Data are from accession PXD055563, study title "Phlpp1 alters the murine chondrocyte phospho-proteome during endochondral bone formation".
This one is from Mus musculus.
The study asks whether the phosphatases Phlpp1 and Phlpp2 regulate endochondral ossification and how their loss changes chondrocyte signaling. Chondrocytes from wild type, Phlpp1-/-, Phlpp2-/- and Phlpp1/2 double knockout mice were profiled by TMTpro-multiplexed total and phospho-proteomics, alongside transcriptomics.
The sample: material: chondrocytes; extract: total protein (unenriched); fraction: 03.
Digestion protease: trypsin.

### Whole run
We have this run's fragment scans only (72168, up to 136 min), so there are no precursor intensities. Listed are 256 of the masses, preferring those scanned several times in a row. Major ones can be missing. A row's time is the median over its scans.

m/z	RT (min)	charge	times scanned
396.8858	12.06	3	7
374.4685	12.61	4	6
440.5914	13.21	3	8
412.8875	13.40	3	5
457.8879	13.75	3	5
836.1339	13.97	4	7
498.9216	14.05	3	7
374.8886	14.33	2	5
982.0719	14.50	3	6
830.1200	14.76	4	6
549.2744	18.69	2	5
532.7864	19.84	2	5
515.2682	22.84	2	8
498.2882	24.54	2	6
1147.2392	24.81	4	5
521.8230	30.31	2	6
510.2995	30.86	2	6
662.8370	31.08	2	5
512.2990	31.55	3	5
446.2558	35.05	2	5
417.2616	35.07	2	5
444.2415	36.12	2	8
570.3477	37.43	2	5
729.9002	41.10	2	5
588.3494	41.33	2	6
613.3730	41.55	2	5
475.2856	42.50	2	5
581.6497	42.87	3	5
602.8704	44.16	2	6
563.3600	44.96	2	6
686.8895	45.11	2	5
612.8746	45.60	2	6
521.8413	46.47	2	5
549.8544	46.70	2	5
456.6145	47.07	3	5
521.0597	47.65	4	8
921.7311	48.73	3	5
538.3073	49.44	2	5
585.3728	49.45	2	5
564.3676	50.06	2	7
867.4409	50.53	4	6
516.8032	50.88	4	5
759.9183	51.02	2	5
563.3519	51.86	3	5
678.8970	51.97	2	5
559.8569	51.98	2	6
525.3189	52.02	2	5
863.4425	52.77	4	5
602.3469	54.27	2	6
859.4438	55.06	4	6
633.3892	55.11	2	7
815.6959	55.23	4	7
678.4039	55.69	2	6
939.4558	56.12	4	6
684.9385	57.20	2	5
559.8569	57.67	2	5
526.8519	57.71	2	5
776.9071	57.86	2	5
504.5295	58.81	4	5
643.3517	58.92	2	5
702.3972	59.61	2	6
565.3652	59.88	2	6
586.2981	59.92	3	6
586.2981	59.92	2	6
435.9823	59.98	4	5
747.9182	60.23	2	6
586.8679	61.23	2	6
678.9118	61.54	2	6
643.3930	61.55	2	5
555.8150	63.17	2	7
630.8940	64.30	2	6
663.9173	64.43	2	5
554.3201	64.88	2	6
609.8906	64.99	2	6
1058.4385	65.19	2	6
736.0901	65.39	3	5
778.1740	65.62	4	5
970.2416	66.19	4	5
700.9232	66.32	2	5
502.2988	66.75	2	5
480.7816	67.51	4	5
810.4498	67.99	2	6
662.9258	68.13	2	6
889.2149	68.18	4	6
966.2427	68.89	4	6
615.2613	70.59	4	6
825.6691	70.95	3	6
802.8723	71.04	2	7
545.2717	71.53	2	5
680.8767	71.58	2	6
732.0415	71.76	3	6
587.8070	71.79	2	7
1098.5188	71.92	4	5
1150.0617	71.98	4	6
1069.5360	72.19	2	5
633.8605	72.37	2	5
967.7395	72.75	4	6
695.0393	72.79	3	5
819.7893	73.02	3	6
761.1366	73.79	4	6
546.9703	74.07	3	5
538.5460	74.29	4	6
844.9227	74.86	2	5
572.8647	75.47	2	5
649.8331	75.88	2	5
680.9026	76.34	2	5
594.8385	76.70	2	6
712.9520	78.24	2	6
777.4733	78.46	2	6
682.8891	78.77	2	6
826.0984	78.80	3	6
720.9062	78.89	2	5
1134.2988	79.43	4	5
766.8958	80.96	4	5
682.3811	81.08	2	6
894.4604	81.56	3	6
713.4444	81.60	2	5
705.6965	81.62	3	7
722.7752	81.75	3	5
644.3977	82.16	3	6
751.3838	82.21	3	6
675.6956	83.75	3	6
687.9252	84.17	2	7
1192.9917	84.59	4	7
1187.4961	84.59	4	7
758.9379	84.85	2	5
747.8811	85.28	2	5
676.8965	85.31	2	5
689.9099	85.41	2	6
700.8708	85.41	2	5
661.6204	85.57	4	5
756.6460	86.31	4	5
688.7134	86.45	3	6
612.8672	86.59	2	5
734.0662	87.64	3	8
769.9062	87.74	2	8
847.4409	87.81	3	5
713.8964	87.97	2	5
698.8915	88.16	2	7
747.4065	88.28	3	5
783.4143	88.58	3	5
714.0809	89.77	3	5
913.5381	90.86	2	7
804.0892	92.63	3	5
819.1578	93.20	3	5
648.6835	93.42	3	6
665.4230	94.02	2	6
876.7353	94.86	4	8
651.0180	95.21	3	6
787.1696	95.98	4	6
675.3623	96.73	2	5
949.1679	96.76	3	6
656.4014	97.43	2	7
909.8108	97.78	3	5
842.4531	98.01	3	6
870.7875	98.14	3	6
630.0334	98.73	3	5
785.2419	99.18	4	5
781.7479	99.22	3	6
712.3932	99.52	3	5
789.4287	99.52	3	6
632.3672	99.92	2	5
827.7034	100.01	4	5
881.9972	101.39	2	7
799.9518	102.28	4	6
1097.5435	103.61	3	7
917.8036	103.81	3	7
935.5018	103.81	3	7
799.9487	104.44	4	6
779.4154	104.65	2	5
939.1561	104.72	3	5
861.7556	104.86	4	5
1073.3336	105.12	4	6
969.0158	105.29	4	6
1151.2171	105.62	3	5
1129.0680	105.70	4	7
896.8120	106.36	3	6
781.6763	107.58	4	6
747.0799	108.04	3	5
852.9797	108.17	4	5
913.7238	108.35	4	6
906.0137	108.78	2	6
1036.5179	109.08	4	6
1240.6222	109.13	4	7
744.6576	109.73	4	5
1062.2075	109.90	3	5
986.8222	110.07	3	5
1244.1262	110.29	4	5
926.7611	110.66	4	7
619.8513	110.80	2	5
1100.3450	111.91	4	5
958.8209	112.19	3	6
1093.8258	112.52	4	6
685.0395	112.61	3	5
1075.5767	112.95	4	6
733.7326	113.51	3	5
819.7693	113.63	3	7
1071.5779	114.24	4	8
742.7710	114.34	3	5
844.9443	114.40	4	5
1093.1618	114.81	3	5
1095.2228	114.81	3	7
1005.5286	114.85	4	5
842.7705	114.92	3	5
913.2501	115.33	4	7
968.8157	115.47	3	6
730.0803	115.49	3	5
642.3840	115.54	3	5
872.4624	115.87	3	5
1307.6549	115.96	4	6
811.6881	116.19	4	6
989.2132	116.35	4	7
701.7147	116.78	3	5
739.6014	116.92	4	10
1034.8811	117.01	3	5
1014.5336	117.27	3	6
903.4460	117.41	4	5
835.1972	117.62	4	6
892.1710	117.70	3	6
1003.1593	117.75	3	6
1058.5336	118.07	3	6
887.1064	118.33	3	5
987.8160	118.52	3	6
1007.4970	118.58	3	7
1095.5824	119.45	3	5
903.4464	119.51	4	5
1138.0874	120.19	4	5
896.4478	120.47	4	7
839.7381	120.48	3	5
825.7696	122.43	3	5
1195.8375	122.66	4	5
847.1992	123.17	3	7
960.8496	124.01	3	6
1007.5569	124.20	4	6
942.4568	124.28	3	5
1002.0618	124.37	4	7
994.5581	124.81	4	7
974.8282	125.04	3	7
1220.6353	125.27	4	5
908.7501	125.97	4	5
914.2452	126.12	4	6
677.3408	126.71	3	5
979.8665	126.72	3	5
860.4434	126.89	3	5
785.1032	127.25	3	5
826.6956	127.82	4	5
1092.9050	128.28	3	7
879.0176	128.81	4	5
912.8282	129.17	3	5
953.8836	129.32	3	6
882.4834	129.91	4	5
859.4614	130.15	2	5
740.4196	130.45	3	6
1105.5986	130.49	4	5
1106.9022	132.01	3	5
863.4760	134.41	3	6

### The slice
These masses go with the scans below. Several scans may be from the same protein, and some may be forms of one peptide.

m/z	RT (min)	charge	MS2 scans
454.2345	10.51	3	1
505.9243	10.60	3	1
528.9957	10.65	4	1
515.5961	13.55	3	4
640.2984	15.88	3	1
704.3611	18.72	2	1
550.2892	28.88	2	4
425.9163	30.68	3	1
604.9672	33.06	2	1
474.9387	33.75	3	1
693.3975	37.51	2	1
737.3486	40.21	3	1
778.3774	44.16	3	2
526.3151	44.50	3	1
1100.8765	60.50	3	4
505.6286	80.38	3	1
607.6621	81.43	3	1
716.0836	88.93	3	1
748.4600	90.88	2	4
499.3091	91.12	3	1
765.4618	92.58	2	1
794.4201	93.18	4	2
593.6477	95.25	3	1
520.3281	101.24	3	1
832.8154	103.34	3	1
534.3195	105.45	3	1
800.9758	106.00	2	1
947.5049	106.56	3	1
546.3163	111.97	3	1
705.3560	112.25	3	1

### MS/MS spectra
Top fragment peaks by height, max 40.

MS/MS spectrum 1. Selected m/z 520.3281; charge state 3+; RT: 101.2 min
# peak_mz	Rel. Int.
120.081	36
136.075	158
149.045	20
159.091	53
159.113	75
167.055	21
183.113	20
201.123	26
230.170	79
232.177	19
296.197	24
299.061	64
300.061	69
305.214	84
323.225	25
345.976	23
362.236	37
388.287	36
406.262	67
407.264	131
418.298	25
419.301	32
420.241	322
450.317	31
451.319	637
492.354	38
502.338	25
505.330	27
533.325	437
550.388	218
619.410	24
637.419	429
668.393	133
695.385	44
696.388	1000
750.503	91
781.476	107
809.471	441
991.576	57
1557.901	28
Top candidate: [+304.2071]-N[+0.9840]LYIISVK[+304.2071]
Reliability: confident
Lower-ranked matches: none in contention
From: Large ribosomal subunit protein uL14 (Rpl23, P62830)
Marked peaks: 136.075 imm. Y, 183.113 IS-18 internal, 201.123 IS internal, 305.214 tag ion, 420.241 b1, 451.319 y1, 505.330 a2, 533.325 b2, 550.388 y2, 619.410 y3-18, 637.419 y3, 668.393 a3, 696.388 b3, 750.503 y4, 781.476 a4, 809.471 b4, 991.576 b6-18

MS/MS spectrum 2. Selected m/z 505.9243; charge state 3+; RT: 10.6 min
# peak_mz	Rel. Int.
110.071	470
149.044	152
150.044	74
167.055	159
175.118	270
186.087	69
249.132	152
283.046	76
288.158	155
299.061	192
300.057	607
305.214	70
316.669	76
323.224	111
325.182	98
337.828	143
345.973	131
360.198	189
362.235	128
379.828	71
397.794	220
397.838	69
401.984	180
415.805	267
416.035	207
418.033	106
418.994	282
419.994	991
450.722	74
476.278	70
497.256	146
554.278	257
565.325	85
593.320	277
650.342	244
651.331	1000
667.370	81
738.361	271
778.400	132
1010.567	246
Top candidate: [+304.2071]-GSGSGQSPGHGQR
Reliability: confident
Lower-ranked matches: none in contention
From: Hornerin (HRNR, Q86YZ3, Homo sapiens), a common contaminant
Marked peaks: 110.071 imm. H, 175.118 y1, 186.087 GQ internal, 249.132 y4(2+), 305.214 tag ion, 360.198 y3, 362.235 b1, 497.256 y4, 554.278 y5, 565.325 a4, 593.320 b4, 650.342 b5, 651.331 y6, 738.361 y7, 778.400 b6

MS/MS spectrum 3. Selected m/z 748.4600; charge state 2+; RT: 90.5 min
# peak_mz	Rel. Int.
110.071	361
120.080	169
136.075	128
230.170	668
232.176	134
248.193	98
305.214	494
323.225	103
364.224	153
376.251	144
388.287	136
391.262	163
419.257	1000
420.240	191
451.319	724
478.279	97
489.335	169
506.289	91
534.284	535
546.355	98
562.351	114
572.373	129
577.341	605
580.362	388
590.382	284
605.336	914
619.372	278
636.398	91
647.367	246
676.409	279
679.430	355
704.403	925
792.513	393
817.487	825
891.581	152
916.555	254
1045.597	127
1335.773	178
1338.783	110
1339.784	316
Top candidate: [+304.2071]-NWVLVEK[+304.2071]
Reliability: confident
Lower-ranked matches: none in contention
From: Adenosine kinase (Adk, P55264)
Marked peaks: 305.214 tag ion, 391.262 a1, 419.257 b1, 451.319 y1, 562.351 y2-18, 577.341 a2, 580.362 y2, 605.336 b2, 676.409 a3, 679.430 y3, 704.403 b3, 792.513 y4, 817.487 b4, 891.581 y5, 916.555 b5, 1045.597 b6

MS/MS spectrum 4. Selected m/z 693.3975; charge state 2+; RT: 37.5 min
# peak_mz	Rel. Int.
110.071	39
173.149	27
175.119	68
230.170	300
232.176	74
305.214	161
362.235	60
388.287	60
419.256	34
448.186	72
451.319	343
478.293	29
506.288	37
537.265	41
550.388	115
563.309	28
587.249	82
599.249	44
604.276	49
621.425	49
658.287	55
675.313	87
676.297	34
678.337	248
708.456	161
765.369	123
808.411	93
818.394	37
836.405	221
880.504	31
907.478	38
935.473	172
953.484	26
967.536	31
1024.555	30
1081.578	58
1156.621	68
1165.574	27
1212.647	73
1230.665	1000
Top candidate: [+304.2071]-GGSGDSAVK[+304.2071]
Reliability: confident
Lower-ranked matches: none in contention
From: Eukaryotic translation initiation factor 3 subunit H (Eif3h, Q91WK2)
Marked peaks: 305.214 tag ion, 362.235 b1, 419.256 b2, 451.319 y1, 478.293 a3, 506.288 b3, 550.388 y2, 563.309 b4, 621.425 y3, 678.337 b5, 708.456 y4, 765.369 b6, 808.411 a7, 818.394 b7-18, 836.405 b7, 880.504 y6, 907.478 a8, 935.473 b8, 967.536 y7, 1024.555 y8

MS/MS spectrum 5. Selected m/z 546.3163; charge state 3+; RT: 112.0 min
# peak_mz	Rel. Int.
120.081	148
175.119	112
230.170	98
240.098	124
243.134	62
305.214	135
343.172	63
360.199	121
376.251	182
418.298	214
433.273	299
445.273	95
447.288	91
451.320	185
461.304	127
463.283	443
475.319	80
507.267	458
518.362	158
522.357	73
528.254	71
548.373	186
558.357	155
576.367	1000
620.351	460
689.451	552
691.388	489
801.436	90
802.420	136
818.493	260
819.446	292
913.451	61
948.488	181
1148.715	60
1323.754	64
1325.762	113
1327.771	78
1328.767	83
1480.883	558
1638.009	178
Top candidate: [+304.2071]-ASLLEQALFNAR
Reliability: confident
Lower-ranked matches: none in contention
From: Microtubule-actin cross-linking factor 1, isoforms 6/7 (Macf1, Q69ZZ9)
Marked peaks: 120.081 imm. F, 175.119 y1, 243.134 LE internal, 305.214 tag ion, 343.172 y3-17, 360.199 y3, 376.251 b1, 445.273 b2-18, 463.283 b2, 507.267 y4, 548.373 a3, 558.357 b3-18, 576.367 b3, 620.351 y5, 689.451 b4, 691.388 y6, 802.420 y7-17, 818.493 b5, 819.446 y7, 948.488 y8

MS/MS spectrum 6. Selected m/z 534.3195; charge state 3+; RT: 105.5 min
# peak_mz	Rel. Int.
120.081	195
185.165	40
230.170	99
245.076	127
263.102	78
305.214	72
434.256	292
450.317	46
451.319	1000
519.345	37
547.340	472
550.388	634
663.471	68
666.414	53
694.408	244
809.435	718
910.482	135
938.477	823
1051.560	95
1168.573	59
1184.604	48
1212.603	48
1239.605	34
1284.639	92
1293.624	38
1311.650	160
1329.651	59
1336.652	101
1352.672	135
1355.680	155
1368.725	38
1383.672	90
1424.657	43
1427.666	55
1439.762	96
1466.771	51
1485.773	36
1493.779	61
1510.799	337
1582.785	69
Top candidate: [+304.2071]-ELFDELVK[+304.2071]
Reliability: confident
Lower-ranked matches: none in contention
From: Adenosine kinase (Adk, P55264)
Marked peaks: 120.081 imm. F, 245.076 DE internal, 263.102 FD internal, 305.214 tag ion, 434.256 b1, 451.319 y1, 519.345 a2, 547.340 b2, 550.388 y2, 663.471 y3, 666.414 a3, 694.408 b3, 809.435 b4, 910.482 a5, 938.477 b5, 1051.560 b6

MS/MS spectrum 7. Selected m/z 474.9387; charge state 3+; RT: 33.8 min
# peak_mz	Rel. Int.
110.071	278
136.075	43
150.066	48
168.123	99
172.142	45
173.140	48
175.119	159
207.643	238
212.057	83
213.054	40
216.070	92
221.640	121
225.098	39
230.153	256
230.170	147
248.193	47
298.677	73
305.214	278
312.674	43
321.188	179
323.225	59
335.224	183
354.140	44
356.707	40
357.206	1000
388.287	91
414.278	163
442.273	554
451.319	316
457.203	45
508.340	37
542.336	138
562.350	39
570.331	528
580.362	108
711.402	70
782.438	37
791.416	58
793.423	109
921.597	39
Top candidate: [+304.2071]-HQAAMEK[+304.2071]
Reliability: confident
Lower-ranked matches: none in contention
From: Serine/threonine-protein kinase TAO1 (Taok1, Q5F2E8)
Marked peaks: 110.071 imm. H, 221.640 b1(2+), 305.214 tag ion, 312.674 b3-17(2+), 321.188 b3(2+), 356.707 b4(2+), 414.278 a1, 442.273 b1, 451.319 y1, 542.336 a2, 562.350 y2-18, 570.331 b2, 580.362 y2, 711.402 y3, 782.438 y4

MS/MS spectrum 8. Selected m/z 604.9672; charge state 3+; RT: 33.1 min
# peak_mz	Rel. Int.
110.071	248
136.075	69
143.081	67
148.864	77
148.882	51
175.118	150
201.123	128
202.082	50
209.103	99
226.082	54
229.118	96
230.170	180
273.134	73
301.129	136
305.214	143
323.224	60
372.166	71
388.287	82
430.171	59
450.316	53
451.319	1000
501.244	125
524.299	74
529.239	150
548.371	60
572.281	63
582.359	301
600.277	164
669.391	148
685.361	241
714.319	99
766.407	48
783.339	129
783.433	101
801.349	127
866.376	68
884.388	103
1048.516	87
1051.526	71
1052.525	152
Top candidate: VEYHAGGSTQNSMK[+304.2071]
Reliability: confident
Lower-ranked matches: none in contention
From: Adenosine kinase (Adk, P55264)
Marked peaks: 110.071 imm. H, 136.075 imm. Y, 201.123 a2, 202.082 NS internal, 209.103 HA internal, 229.118 b2, 273.134 YH-28 internal, 301.129 YH internal, 305.214 tag ion, 372.166 YHA internal, 430.171 EYH internal, 451.319 y1, 501.244 a4, 529.239 b4, 572.281 a5, 582.359 y2, 600.277 b5, 669.391 y3, 714.319 b7, 766.407 y4-17, 783.339 b8-18, 783.433 y4, 801.349 b8, 884.388 b9-18

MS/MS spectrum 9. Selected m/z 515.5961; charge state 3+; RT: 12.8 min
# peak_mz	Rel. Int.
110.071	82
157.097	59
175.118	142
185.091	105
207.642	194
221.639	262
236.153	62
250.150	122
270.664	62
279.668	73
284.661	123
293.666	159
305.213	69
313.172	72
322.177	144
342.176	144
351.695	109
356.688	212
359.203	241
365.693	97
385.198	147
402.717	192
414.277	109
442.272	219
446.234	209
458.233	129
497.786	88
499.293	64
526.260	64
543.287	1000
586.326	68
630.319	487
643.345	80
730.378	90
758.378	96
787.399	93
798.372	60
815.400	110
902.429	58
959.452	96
Top candidate: [+304.2071]-HGSGSGQSPSPSR
Reliability: confident
Lower-ranked matches: none in contention
From: Hornerin (HRNR, Q86YZ3, Homo sapiens), a common contaminant
Marked peaks: 110.071 imm. H, 157.097 SP-28 internal, 175.118 y1, 185.091 SP internal, 221.639 b1(2+), 250.150 b2(2+), 284.661 b3-18(2+), 293.666 b3(2+), 305.213 tag ion, 313.172 b4-18(2+), 322.177 b4(2+), 342.176 y3-17, 356.688 b5-18(2+), 359.203 y3, 365.693 b5(2+), 385.198 b6-18(2+), 414.277 a1, 442.272 b1, 446.234 y4, 458.233 b7(2+), 499.293 b2, 526.260 y5-17, 543.287 y5, 586.326 b3, 630.319 y6, 643.345 b4, 730.378 b5, 758.378 y7, 787.399 b6, 798.372 y8-17, 815.400 y8, 902.429 y9, 959.452 y10

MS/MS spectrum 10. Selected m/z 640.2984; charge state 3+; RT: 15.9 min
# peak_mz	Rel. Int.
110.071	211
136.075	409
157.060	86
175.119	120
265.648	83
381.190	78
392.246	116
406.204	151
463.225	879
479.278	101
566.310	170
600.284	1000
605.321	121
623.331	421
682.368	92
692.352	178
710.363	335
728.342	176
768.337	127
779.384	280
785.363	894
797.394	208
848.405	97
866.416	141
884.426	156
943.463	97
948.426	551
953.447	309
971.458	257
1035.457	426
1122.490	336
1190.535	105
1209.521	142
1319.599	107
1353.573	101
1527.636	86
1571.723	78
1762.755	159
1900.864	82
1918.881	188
Top candidate: [+304.2071]-SSSGSSSSYGQHGSGSR
Reliability: confident
Lower-ranked matches: none in contention
From: Hornerin (HRNR, Q86YZ3, Homo sapiens), a common contaminant
Marked peaks: 110.071 imm. H, 136.075 imm. Y, 175.119 y1, 392.246 b1, 406.204 y4, 463.225 y5, 479.278 b2, 566.310 b3, 600.284 y6, 605.321 b4-18, 623.331 b4, 682.368 a5, 692.352 b5-18, 710.363 b5, 728.342 y7, 768.337 y8-17, 779.384 b6-18, 785.363 y8, 797.394 b6, 866.416 b7-18, 884.426 b7, 943.463 a8, 948.426 y9, 953.447 b8-18, 971.458 b8, 1035.457 y10, 1122.490 y11, 1209.521 y12, 1319.599 b11, 1353.573 y14, 1527.636 y16, 1918.881 precursor

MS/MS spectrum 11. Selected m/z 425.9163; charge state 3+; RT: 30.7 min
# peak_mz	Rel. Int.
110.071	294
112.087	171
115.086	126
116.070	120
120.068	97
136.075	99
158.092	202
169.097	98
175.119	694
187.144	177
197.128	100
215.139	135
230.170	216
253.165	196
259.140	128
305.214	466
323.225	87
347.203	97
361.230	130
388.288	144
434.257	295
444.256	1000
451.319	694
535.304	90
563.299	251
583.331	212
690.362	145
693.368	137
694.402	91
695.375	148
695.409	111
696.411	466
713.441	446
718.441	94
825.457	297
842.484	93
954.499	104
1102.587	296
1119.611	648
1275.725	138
Top candidate: [+304.2071]-EEIRPATR
Reliability: confident
Lower-ranked matches: none in contention
From: Crystallin beta-gamma domain containing 1 (Crybg1, A0A0G2JG52)
Marked peaks: 112.087 imm. R-17, 158.092 y1-17, 169.097 PA internal, 175.119 y1, 259.140 y2-17, 305.214 tag ion, 347.203 y3, 434.257 b1, 444.256 y4, 535.304 a2, 563.299 b2, 583.331 y5-17, 696.411 y6-17, 713.441 y6, 825.457 y7-17, 842.484 y7, 1275.725 precursor

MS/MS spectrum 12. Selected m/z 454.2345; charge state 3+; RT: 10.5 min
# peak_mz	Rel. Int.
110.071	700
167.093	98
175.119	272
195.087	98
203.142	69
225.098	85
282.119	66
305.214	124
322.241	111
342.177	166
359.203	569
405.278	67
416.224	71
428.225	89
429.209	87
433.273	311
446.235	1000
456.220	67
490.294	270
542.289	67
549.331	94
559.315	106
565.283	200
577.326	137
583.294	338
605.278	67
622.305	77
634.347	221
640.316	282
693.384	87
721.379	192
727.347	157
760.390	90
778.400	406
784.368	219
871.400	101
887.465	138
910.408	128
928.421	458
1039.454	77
Top candidate: [+304.2071]-QGSGSGHSPSR
Reliability: confident
Lower-ranked matches: none in contention
From: Hornerin (HRNR, Q86YZ3, Homo sapiens), a common contaminant
Marked peaks: 110.071 imm. H, 167.093 GH-28 internal, 175.119 y1, 195.087 GH internal, 225.098 HS internal, 282.119 SGH internal, 305.214 tag ion, 342.177 y3-17, 359.203 y3, 405.278 a1, 428.225 y4-18, 429.209 y4-17, 433.273 b1, 446.235 y4, 490.294 b2, 549.331 a3, 559.315 b3-18, 565.283 y5-18, 577.326 b3, 583.294 y5, 622.305 y6-18, 634.347 b4, 640.316 y6, 693.384 a5, 721.379 b5, 727.347 y7, 760.390 b6-18, 778.400 b6, 784.368 y8, 871.400 y9, 910.408 y10-18, 928.421 y10

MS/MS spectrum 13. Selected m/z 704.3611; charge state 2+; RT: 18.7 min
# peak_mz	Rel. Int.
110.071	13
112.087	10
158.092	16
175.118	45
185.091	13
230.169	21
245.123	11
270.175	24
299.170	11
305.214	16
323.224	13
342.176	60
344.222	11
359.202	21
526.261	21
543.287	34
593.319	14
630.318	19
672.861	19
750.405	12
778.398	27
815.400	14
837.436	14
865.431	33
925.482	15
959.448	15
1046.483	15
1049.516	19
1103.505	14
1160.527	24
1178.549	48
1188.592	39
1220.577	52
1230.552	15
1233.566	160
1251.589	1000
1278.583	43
Against scan 9, this peptide measures about 137.06 Da lighter. The peaks in common include that scan's y1, y3, y5, y6, y8 and y10. Shifted by that mass: that scan's b5 to 593.319 (b4 here).
Top candidate: [+304.2071]-GSGSGQSPSPSR
Reliability: confident
Lower-ranked matches: none in contention
From: Hornerin (HRNR, Q86YZ3, Homo sapiens), a common contaminant
Marked peaks: 112.087 imm. R-17, 158.092 y1-17, 175.118 y1, 245.123 y2-17, 305.214 tag ion, 342.176 y3-17, 359.202 y3, 526.261 y5-17, 543.287 y5, 593.319 b4, 630.318 y6, 750.405 a6, 778.398 b6, 815.400 y8, 837.436 a7, 865.431 b7, 959.448 y10, 1046.483 y11, 1049.516 b9

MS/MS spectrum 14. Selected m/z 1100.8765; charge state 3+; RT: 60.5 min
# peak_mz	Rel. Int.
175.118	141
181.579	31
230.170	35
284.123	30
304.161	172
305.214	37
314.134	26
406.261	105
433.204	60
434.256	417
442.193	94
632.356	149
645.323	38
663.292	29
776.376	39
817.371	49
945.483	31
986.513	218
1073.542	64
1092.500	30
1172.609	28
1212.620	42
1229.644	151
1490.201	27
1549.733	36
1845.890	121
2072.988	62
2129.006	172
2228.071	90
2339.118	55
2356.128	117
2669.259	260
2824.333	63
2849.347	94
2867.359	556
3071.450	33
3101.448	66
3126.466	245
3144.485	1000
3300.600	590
Top candidate: [+304.2071]-EPTPSEQVGPEGSGSAAGESRPILTEEER
Reliability: fairly confident
Lower-ranked matches: none in contention
From: UBX domain-containing protein 1 (Ubxn1, Q922Y1)
Marked peaks: 175.118 y1, 284.123 GPE internal, 304.161 y2, 305.214 tag ion, 314.134 PSE internal, 406.261 a1, 433.204 y3, 434.256 b1, 442.193 PSEQ internal, 632.356 b3, 663.292 y5, 776.376 y6, 945.483 b6, 986.513 y8, 1073.542 b7, 1172.609 b8, 1845.890 y18, 2129.006 y21, 2228.071 y22, 2339.118 y23-17, 2356.128 y23, 2669.259 y26, 2849.347 y28-18, 2867.359 y28, 3300.600 precursor

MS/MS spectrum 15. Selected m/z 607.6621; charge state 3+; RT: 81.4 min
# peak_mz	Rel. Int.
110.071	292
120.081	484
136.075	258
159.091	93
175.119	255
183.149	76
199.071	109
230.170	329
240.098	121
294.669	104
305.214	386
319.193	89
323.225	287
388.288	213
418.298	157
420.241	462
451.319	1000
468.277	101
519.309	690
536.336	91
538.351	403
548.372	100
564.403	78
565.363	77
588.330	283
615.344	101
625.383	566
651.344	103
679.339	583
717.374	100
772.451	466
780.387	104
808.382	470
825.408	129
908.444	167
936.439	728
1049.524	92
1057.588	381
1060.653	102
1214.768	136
Top candidate: [+304.2071]-DVC[+57.0215]EQIFSSK[+304.2071]
Reliability: confident
Lower-ranked matches: none in contention
From: Reversion-inducing cysteine-rich protein with Kazal motifs (Reck, Q9Z0J1)
Marked peaks: 120.081 imm. F, 305.214 tag ion, 420.241 b1, 451.319 y1, 519.309 b2, 538.351 y2, 625.383 y3, 651.344 a3, 679.339 b3, 772.451 y4, 780.387 a4, 808.382 b4, 908.444 a5, 936.439 b5, 1049.524 b6

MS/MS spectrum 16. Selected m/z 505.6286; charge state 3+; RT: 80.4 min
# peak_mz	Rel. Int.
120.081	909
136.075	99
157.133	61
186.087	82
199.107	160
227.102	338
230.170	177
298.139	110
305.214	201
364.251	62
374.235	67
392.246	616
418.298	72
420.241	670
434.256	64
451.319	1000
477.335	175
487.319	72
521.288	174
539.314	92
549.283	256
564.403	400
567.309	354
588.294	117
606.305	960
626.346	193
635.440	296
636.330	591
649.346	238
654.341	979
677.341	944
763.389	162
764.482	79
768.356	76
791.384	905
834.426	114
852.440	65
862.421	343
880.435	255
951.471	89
Top candidate: [+304.2071]-DFSPEALK[+304.2071]
Reliability: confident
Lower-ranked matches: none in contention
From: Eukaryotic translation initiation factor 3 subunit H (Eif3h, Q91WK2)
Marked peaks: 120.081 imm. F, 199.107 PE-28 internal, 227.102 PE internal, 298.139 PEA internal, 305.214 tag ion, 374.235 y4-17(2+), 392.246 a1, 420.241 b1, 451.319 y1, 539.314 a2, 564.403 y2, 567.309 b2, 626.346 a3, 635.440 y3, 636.330 b3-18, 654.341 b3, 764.482 y4, 852.440 a5, 862.421 b5-18, 880.435 b5, 951.471 b6

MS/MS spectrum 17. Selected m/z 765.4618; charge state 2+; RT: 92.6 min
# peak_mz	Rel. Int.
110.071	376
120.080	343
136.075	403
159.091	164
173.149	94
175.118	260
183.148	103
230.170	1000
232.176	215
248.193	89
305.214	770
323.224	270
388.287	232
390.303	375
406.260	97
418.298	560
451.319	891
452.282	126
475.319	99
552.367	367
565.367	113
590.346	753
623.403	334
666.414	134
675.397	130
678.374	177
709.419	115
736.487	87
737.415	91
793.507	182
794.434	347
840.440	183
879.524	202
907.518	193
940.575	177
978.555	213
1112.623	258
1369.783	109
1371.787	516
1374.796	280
Top candidate: [+304.2071]-IGDFGLATK[+304.2071]
Reliability: confident
Lower-ranked matches: none in contention
From: Serine/threonine-protein kinase PLK1 (Plk1, Q07832)
Marked peaks: 120.080 imm. F, 305.214 tag ion, 390.303 a1, 418.298 b1, 451.319 y1, 475.319 b2, 552.367 y2, 590.346 b3, 623.403 y3, 709.419 a4, 736.487 y4, 737.415 b4, 793.507 y5, 794.434 b5, 879.524 a6, 907.518 b6, 940.575 y6, 978.555 b7, 1112.623 y8

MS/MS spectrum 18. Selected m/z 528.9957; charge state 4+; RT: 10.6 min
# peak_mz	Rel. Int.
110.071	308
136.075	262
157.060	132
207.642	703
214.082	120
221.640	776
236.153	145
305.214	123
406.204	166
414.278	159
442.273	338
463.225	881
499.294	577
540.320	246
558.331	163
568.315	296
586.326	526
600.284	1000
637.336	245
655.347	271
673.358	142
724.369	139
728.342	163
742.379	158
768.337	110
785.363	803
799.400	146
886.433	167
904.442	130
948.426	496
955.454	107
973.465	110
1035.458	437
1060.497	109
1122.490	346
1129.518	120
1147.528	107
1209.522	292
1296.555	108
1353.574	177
Compared with scan 10, the neutral mass is about 194.08 Da heavier. The peaks in common include scan 10's y6, y7, y8, y9, y10, y11, y12 and y14. Moved by the same mass: scan 10's b1 to 586.326 (b3 here), b2 to 673.358 (b4 here), b5 to 904.442 (b7 here).
Top candidate: [+304.2071]-HGSSSGSSSSYGQHGSGSR
Reliability: confident
Lower-ranked matches: none in contention
From: Hornerin (HRNR, Q86YZ3, Homo sapiens), a common contaminant
Marked peaks: 110.071 imm. H, 136.075 imm. Y, 221.640 b1(2+), 305.214 tag ion, 406.204 y4, 414.278 a1, 442.273 b1, 463.225 y5, 499.294 b2, 558.331 a3, 568.315 b3-18, 586.326 b3, 600.284 y6, 655.347 b4-18, 673.358 b4, 728.342 y7, 742.379 b5-18, 768.337 y8-17, 785.363 y8, 799.400 b6-18, 886.433 b7-18, 904.442 b7, 948.426 y9, 973.465 b8-18, 1035.458 y10, 1060.497 b9-18, 1122.490 y11, 1147.528 b10-18, 1209.522 y12, 1296.555 y13, 1353.574 y14

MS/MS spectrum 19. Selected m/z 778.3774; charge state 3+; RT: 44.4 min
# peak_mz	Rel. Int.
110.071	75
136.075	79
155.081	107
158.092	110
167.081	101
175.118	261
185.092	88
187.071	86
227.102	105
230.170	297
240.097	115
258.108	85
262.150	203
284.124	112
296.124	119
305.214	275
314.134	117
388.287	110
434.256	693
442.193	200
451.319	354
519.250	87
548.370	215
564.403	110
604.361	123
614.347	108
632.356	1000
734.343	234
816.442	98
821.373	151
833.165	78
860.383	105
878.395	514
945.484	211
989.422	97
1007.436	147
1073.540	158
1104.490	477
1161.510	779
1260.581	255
Relative to scan 14, the neutral mass is about 967.50 Da lighter. Shared peaks include scan 14's b1, b3, b6, b7 and y1. Moved by the same mass: scan 14's y18 to 878.395 (y10 here), y21 to 1161.510 (y13 here), y22 to 1260.581 (y14 here).
Top candidate: [+304.2071]-EPTPSEQVGPEGSGSAAGESR
Reliability: confident
Lower-ranked matches: none in contention
From: UBX domain-containing protein 1 (Ubxn1, Q922Y1)
Marked peaks: 155.081 GP internal, 158.092 y1-17, 167.081 PS-18 internal, 175.118 y1, 185.092 PS internal, 187.071 EG internal, 227.102 PE internal, 240.097 EQ-18 internal, 258.108 EQ internal, 262.150 y2, 284.124 GPE internal, 296.124 PSE-18 internal, 305.214 tag ion, 314.134 PSE internal, 434.256 b1, 442.193 PSEQ internal, 519.250 y5, 604.361 a3, 614.347 b3-18, 632.356 b3, 734.343 y8, 816.442 b5, 821.373 y9, 860.383 y10-18, 878.395 y10, 945.484 b6, 989.422 y11-18, 1007.436 y11, 1073.540 b7, 1104.490 y12, 1161.510 y13, 1260.581 y14

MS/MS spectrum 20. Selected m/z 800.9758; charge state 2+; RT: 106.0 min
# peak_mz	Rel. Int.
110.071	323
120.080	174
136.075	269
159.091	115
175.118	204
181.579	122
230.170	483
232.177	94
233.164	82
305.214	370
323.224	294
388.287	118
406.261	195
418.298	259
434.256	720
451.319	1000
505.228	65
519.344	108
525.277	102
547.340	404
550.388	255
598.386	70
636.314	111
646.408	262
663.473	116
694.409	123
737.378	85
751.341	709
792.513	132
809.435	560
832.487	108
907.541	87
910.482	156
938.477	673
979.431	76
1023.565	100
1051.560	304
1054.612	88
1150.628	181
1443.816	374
The same neutral mass as scan 6, at another charge. Shared peaks include scan 6's b2, b3, b4, b5, b6, y1, y2 and y3.
Top candidate: [+304.2071]-ELFDELVK[+304.2071]
Reliability: confident
Lower-ranked matches: none in contention
From: Adenosine kinase (Adk, P55264)
Marked peaks: 120.080 imm. F, 305.214 tag ion, 406.261 a1, 434.256 b1, 451.319 y1, 505.228 LFDE internal, 519.344 a2, 547.340 b2, 550.388 y2, 663.473 y3, 694.409 b3, 792.513 y4, 809.435 b4, 907.541 y5, 910.482 a5, 938.477 b5, 1023.565 a6, 1051.560 b6, 1054.612 y6, 1150.628 b7

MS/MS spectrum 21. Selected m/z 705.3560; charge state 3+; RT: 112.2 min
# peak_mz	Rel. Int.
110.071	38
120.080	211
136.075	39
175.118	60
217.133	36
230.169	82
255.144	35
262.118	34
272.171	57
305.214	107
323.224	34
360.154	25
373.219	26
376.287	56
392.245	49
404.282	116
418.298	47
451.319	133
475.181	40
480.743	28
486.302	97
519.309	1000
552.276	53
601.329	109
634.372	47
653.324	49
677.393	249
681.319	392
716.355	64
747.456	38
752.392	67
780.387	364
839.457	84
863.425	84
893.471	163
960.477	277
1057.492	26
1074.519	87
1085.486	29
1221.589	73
Top candidate: [+304.2071]-SC[+57.0215]EVLFNPFDDITPR
Reliability: confident
Lower-ranked matches: none in contention
From: Spliceosome-associated protein CWC27 homolog (Cwc27, Q3TKY6)
Marked peaks: 120.080 imm. F, 175.118 y1, 255.144 y2-17, 262.118 FN internal, 272.171 y2, 305.214 tag ion, 360.154 PFD internal, 373.219 y3, 392.245 b1, 475.181 PFDD internal, 480.743 y8(2+), 486.302 y4, 552.276 b2, 601.329 y5, 653.324 a3, 681.319 b3, 716.355 y6, 752.392 a4, 780.387 b4, 863.425 y7, 893.471 b5, 960.477 y8, 1057.492 y9-17, 1074.519 y9, 1221.589 y10

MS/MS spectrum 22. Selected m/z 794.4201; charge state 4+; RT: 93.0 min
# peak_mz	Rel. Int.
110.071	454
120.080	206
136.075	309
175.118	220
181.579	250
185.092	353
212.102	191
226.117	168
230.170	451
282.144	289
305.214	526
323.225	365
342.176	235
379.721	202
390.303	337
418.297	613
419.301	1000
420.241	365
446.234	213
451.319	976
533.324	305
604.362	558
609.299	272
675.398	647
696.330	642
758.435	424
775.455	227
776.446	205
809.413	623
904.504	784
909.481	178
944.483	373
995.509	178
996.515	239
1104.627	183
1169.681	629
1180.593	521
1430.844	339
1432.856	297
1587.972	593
Top candidate: [+304.2071]-DLAATQISPSPPSPSIQGQSVLSYSPSR
Reliability: confident
Lower-ranked matches: none in contention
From: Transmembrane protein 209 (Tmem209, Q8BRG8)
Marked peaks: 136.075 imm. Y, 175.118 y1, 185.092 SP internal, 282.144 PSP internal, 305.214 tag ion, 342.176 y3-17, 420.241 b1, 446.234 y4, 533.324 b2, 604.362 b3, 609.299 y5, 675.398 b4, 696.330 y6, 758.435 b5-18, 776.446 b5, 809.413 y7, 904.504 b6, 995.509 y9, 1104.627 b8, 1180.593 y11

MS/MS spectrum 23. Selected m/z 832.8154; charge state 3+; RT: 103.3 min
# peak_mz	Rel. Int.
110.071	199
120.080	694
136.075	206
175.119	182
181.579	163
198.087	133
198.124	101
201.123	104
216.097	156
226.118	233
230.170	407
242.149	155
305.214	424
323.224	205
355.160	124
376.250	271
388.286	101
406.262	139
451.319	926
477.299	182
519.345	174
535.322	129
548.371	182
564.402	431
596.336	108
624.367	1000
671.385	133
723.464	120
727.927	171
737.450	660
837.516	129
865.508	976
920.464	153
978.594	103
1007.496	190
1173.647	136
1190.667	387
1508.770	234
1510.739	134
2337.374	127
Top candidate: [+304.2071]-ATFLQISQIPQENSAIK[+304.2071]
Reliability: confident
Lower-ranked matches: none in contention
From: 1-acyl-sn-glycerol-3-phosphate acyltransferase beta (Agpat2, Q8K3K7)
Marked peaks: 120.080 imm. F, 198.087 SQ-18 internal, 198.124 PQ-28 internal, 201.123 IS internal, 216.097 SQ internal, 226.118 PQ internal, 242.149 LQ internal, 305.214 tag ion, 355.160 PQE internal, 376.250 b1, 451.319 y1, 477.299 b2, 564.402 y2, 624.367 b3, 737.450 b4, 837.516 a5, 865.508 b5, 978.594 b6, 1173.647 y8-17, 1190.667 y8

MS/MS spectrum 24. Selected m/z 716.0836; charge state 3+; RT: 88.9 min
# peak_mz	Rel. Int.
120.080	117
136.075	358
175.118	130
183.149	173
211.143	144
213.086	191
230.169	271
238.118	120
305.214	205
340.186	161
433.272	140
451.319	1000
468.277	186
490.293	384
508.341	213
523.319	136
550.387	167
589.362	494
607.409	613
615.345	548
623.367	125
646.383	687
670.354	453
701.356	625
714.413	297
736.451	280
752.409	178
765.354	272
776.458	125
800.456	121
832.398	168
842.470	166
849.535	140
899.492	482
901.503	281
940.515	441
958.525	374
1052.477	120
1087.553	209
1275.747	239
Top candidate: [+304.2071]-GQVGPGTGPLELEGVK[+304.2071]
Reliability: confident
Lower-ranked matches: none in contention
From: Vasorin (Vasn, Q9CZT5)
Marked peaks: 183.149 PL-28 internal, 211.143 PL internal, 305.214 tag ion, 340.186 PLE internal, 451.319 y1, 490.293 b2, 550.387 y2, 589.362 b3, 607.409 y3, 623.367 y9(2+), 646.383 b4, 736.451 y4, 800.456 b6, 849.535 y5, 901.503 b7, 940.515 b8-18, 958.525 b8
Probable co-eluting peptide: [+304.2071]-YFVQGMGYMPSASM[+15.9949]TR/3 at m/z 716.01, with 175.118 y1, 615.345 b2, 714.413 b3, 765.354 y7, 842.470 b4, 899.492 b5, 1087.553 b7

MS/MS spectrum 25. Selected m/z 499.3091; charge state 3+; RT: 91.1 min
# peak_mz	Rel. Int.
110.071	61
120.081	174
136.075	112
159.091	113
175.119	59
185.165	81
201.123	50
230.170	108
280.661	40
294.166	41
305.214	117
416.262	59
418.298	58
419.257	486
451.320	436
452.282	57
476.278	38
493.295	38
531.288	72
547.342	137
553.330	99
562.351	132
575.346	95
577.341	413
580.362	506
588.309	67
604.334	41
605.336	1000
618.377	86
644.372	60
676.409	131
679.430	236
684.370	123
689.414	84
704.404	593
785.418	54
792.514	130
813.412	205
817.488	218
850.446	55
Same neutral mass as scan 3, at another charge. The peaks in common include that scan's b1, b2, b3, b4, y1, y2, y3 and y4.
Top candidate: [+304.2071]-NWVLVEK[+304.2071]
Reliability: confident
Lower-ranked matches: none in contention
From: Adenosine kinase (Adk, P55264)
Marked peaks: 159.091 imm. W, 305.214 tag ion, 419.257 b1, 451.320 y1, 562.351 y2-18, 577.341 a2, 580.362 y2, 588.309 b2-17, 605.336 b2, 676.409 a3, 679.430 y3, 704.404 b3, 792.514 y4, 817.488 b4

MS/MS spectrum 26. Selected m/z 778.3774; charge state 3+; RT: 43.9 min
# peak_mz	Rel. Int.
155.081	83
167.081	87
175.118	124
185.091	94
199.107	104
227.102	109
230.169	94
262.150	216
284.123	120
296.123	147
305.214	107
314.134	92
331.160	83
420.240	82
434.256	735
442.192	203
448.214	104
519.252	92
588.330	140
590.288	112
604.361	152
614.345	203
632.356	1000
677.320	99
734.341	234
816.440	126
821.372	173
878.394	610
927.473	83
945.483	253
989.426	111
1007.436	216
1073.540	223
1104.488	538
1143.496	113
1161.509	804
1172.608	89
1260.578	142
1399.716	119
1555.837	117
The same precursor as scan 19 and at about the same time. The peaks in common include that scan's y5, y8, y9, y10, y11, y12, y13 and y14.
Top candidate: [+304.2071]-EPTPSEQVGPEGSGSAAGESR
Reliability: confident
Lower-ranked matches: none in contention
From: UBX domain-containing protein 1 (Ubxn1, Q922Y1)
Marked peaks: 155.081 GP internal, 167.081 PS-18 internal, 175.118 y1, 185.091 PS internal, 199.107 PT internal, 227.102 PE internal, 262.150 y2, 284.123 GPE internal, 296.123 PSE-18 internal, 305.214 tag ion, 314.134 PSE internal, 434.256 b1, 442.192 PSEQ internal, 448.214 y4, 519.252 y5, 590.288 y6, 604.361 a3, 614.345 b3-18, 632.356 b3, 677.320 y7, 734.341 y8, 816.440 b5, 821.372 y9, 878.394 y10, 927.473 b6-18, 945.483 b6, 989.426 y11-18, 1007.436 y11, 1073.540 b7, 1104.488 y12, 1143.496 y13-18, 1161.509 y13, 1172.608 b8, 1260.578 y14

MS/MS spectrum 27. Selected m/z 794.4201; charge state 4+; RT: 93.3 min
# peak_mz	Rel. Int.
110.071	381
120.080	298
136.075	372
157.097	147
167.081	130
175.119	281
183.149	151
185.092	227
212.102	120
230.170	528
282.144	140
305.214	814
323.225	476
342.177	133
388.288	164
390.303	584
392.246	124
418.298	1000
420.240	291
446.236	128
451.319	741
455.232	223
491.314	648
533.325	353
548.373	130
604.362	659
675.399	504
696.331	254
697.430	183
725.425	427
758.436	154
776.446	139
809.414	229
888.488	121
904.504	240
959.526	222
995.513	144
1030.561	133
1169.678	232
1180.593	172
The same precursor as scan 22 and at about the same time. Recurring here: scan 22's b5, b6, y1, y4, y6, y7, y9 and y11.
Top candidate: [+304.2071]-DLAATQISPSPPSPSIQGQSVLSYSPSR
Reliability: fairly confident
Lower-ranked matches: none in contention
From: Transmembrane protein 209 (Tmem209, Q8BRG8)
Marked peaks: 136.075 imm. Y, 175.119 y1, 282.144 PSP internal, 305.214 tag ion, 342.177 y3-17, 392.246 a1, 420.240 b1, 446.236 y4, 533.325 b2, 604.362 b3, 675.399 b4, 696.331 y6, 758.436 b5-18, 776.446 b5, 809.414 y7, 904.504 b6, 995.513 y9, 1180.593 y11

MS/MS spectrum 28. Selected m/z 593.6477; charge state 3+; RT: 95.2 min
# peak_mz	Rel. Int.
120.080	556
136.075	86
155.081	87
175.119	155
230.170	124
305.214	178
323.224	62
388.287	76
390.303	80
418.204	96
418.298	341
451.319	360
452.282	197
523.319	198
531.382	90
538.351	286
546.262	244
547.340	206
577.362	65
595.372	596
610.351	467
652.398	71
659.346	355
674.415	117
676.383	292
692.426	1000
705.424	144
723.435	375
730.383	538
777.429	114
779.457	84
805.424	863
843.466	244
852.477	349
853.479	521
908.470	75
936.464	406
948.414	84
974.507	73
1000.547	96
Top candidate: [+304.2071]-IEEEMLALQNER
Reliability: confident
Lower-ranked matches: none in contention
From: Serine/threonine-protein kinase TAO1 (Taok1, Q5F2E8)
Marked peaks: 175.119 y1, 305.214 tag ion, 390.303 a1, 418.204 y3, 418.298 b1, 546.262 y4, 547.340 b2, 659.346 y5, 676.383 b3, 730.383 y6, 777.429 a4, 805.424 b4, 843.466 y7, 908.470 a5, 936.464 b5, 974.507 y8
Probable co-eluting peptide: [+304.2071]-FASLEFSPGSK[+304.2071]/3 at m/z 593.34, with 451.319 y1, 523.319 b2, 538.351 y2, 595.372 y3, 610.351 b3, 692.426 y4, 723.435 b4, 779.457 y5, 852.477 b5

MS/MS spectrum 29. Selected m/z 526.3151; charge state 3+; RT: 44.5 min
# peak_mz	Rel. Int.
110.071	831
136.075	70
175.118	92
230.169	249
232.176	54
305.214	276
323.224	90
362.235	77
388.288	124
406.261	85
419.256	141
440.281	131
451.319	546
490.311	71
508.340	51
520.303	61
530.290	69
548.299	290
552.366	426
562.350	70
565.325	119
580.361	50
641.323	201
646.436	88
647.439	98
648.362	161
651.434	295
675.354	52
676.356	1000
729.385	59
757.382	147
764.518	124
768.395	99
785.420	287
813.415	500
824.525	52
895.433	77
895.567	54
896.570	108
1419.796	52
Top candidate: [+304.2071]-NEQHLVTK[+304.2071]
Reliability: confident
Lower-ranked matches: none in contention
From: Eukaryotic translation initiation factor 2D (Eif2d, Q61211)
Marked peaks: 110.071 imm. H, 305.214 tag ion, 419.256 b1, 451.319 y1, 530.290 b2-18, 548.299 b2, 552.366 y2, 648.362 a3, 651.434 y3, 676.356 b3, 764.518 y4, 785.420 a4, 813.415 b4

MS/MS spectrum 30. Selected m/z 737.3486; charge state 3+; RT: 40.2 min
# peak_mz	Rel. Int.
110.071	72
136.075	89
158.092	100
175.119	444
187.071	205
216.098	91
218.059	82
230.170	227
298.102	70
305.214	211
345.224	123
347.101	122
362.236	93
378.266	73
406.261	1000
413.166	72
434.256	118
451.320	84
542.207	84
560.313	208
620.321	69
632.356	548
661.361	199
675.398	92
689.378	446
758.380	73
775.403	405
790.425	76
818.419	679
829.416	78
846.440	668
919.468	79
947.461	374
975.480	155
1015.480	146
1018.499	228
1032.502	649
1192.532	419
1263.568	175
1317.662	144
Top candidate: [+304.2071]-TPEGEEAC[+57.0215]GEANTSQAVR
Reliability: confident
Lower-ranked matches: none in contention
From: Vasorin (Vasn, Q9CZT5)
Marked peaks: 158.092 y1-17, 175.119 y1, 187.071 EG internal, 216.098 NT internal, 218.059 C[+57.0215]G internal, 305.214 tag ion, 345.224 y3, 347.101 C[+57.0215]GE internal, 378.266 a1, 406.261 b1, 413.166 PEGE internal, 542.207 PEGEE internal, 560.313 y5, 632.356 b3, 661.361 y6, 689.378 b4, 758.380 y7-17, 775.403 y7, 790.425 a5, 818.419 b5, 829.416 y8-17, 846.440 y8, 919.468 a6, 947.461 b6, 975.480 y9, 1015.480 y10-17, 1018.499 b7, 1032.502 y10, 1192.532 y11, 1263.568 y12

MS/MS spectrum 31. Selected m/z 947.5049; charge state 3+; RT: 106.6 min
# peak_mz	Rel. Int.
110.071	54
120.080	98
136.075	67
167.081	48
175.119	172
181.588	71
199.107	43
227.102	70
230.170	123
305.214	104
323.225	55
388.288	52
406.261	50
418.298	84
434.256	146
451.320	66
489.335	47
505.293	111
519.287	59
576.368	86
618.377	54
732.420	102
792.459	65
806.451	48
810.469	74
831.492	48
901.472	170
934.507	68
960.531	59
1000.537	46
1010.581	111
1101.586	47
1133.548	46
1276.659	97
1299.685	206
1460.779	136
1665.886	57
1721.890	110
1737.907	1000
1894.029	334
Top candidate: [+304.2071]-LASFSLSPSSPYPTTVGPVESSGLR
Reliability: fairly confident
Lower-ranked matches: none in contention
From: Transmembrane protein 209 (Tmem209, Q8BRG8)
Marked peaks: 120.080 imm. F, 136.075 imm. Y, 175.119 y1, 305.214 tag ion, 418.298 b1, 489.335 b2, 519.287 y5, 576.368 b3, 792.459 b5-18, 810.469 b5, 901.472 y9, 1000.537 y10, 1010.581 b7, 1101.586 y11, 1299.685 y13, 1721.890 b14-18
Probable co-eluting peptide: [+304.2071]-EAINVEQAFQTIAR/2 at m/z 947.52, with 505.293 b2, 618.377 b3, 732.420 b4, 806.451 y7, 831.492 b5, 934.507 y8, 960.531 b6, 1276.659 y11, 1460.779 y13

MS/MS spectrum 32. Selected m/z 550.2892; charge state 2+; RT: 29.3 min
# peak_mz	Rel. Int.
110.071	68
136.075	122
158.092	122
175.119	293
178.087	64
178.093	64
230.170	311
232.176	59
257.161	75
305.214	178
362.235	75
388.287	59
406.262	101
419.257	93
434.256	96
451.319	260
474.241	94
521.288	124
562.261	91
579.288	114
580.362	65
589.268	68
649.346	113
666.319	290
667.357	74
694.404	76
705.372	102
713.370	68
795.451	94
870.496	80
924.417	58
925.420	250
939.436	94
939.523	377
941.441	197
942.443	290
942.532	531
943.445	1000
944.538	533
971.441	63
Top candidate: [+304.2071]-Q[+0.9840]SPSYGR
Reliability: confident
Lower-ranked matches: none in contention
From: Hornerin (HRNR, Q86YZ3, Homo sapiens), a common contaminant
Marked peaks: 136.075 imm. Y, 158.092 y1-17, 175.119 y1, 305.214 tag ion, 406.262 a1, 434.256 b1, 521.288 b2, 562.261 y5-17, 579.288 y5, 666.319 y6, 705.372 b4

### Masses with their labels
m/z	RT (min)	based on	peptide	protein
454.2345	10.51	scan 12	[+304.2071]-QGSGSGHSPSR	HRNR of Homo sapiens, a contaminant
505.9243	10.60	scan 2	[+304.2071]-GSGSGQSPGHGQR	HRNR of Homo sapiens, a contaminant
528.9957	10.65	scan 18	[+304.2071]-HGSSSGSSSSYGQHGSGSR	HRNR of Homo sapiens, a contaminant
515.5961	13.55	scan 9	[+304.2071]-HGSGSGQSPSPSR	HRNR of Homo sapiens, a contaminant
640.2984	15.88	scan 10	[+304.2071]-SSSGSSSSYGQHGSGSR	HRNR of Homo sapiens, a contaminant
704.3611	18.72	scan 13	[+304.2071]-GSGSGQSPSPSR	HRNR of Homo sapiens, a contaminant
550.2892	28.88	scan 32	[+304.2071]-Q[+0.9840]SPSYGR	HRNR of Homo sapiens, a contaminant
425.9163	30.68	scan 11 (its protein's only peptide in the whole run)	[+304.2071]-EEIRPATR	Crybg1 (rests on one peptide)
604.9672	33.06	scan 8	VEYHAGGSTQNSMK[+304.2071]	Adk
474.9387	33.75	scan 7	[+304.2071]-HQAAMEK[+304.2071]	Taok1
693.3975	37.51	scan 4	[+304.2071]-GGSGDSAVK[+304.2071]	Eif3h
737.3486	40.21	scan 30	[+304.2071]-TPEGEEAC[+57.0215]GEANTSQAVR	Vasn
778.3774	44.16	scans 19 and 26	[+304.2071]-EPTPSEQVGPEGSGSAAGESR	Ubxn1
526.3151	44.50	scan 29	[+304.2071]-NEQHLVTK[+304.2071]	Eif2d
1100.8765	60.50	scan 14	[+304.2071]-EPTPSEQVGPEGSGSAAGESRPILTEEER	Ubxn1
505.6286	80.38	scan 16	[+304.2071]-DFSPEALK[+304.2071]	Eif3h
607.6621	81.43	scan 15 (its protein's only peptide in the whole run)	[+304.2071]-DVC[+57.0215]EQIFSSK[+304.2071]	Reck (rests on one peptide)
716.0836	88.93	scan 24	[+304.2071]-GQVGPGTGPLELEGVK[+304.2071]	Vasn
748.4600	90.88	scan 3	[+304.2071]-NWVLVEK[+304.2071]	Adk
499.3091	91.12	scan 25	[+304.2071]-NWVLVEK[+304.2071]	Adk
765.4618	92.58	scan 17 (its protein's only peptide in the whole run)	[+304.2071]-IGDFGLATK[+304.2071]	Plk1 (rests on one peptide)
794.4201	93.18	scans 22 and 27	[+304.2071]-DLAATQISPSPPSPSIQGQSVLSYSPSR	Tmem209
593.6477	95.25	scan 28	[+304.2071]-IEEEMLALQNER	Taok1
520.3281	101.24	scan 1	[+304.2071]-N[+0.9840]LYIISVK[+304.2071]	Rpl23
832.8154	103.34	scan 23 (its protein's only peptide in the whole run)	[+304.2071]-ATFLQISQIPQENSAIK[+304.2071]	Agpat2 (rests on one peptide)
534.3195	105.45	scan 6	[+304.2071]-ELFDELVK[+304.2071]	Adk
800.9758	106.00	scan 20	[+304.2071]-ELFDELVK[+304.2071]	Adk
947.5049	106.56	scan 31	[+304.2071]-LASFSLSPSSPYPTTVGPVESSGLR	Tmem209
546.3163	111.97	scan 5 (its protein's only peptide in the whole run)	[+304.2071]-ASLLEQALFNAR	Macf1 (rests on one peptide)
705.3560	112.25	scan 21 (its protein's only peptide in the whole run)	[+304.2071]-SC[+57.0215]EVLFNPFDDITPR	Cwc27 (rests on one peptide)

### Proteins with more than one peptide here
- Scans 2, 9, 10, 12, 13, 18 and 32: 7 peptides of Hornerin (HRNR, Q86YZ3, Homo sapiens), a common contaminant. These scans cover residues 275-291, 533-545, 768-778, 884-896, 902-908 and 973-991 of its 2850 residues.
- Scans 3, 6, 8, 20 and 25: 3 peptides of Adenosine kinase (Adk, P55264). These scans cover residues 63-70, 74-87 and 171-177 of its 361 residues.
- Scans 4 and 16: 2 peptides of Eukaryotic translation initiation factor 3 subunit H (Eif3h, Q91WK2). These scans cover residues 29-37 and 181-188 of its 352 residues.
- Scans 7 and 28: 2 peptides of Serine/threonine-protein kinase TAO1 (Taok1, Q5F2E8). These scans cover residues 518-524 and 849-860 of its 1001 residues.
- Scans 14, 19 and 26: 2 peptides of UBX domain-containing protein 1 (Ubxn1, Q922Y1). These scans cover residues 63-91 of its 297 residues.
- Scans 22, 27 and 31: 2 peptides of Transmembrane protein 209 (Tmem209, Q8BRG8). These scans cover residues 119-146 and 192-216 of its 561 residues.
- Scans 24 and 30: 2 peptides of Vasorin (Vasn, Q9CZT5). These scans cover residues 544-561 and 613-628 of its 673 residues.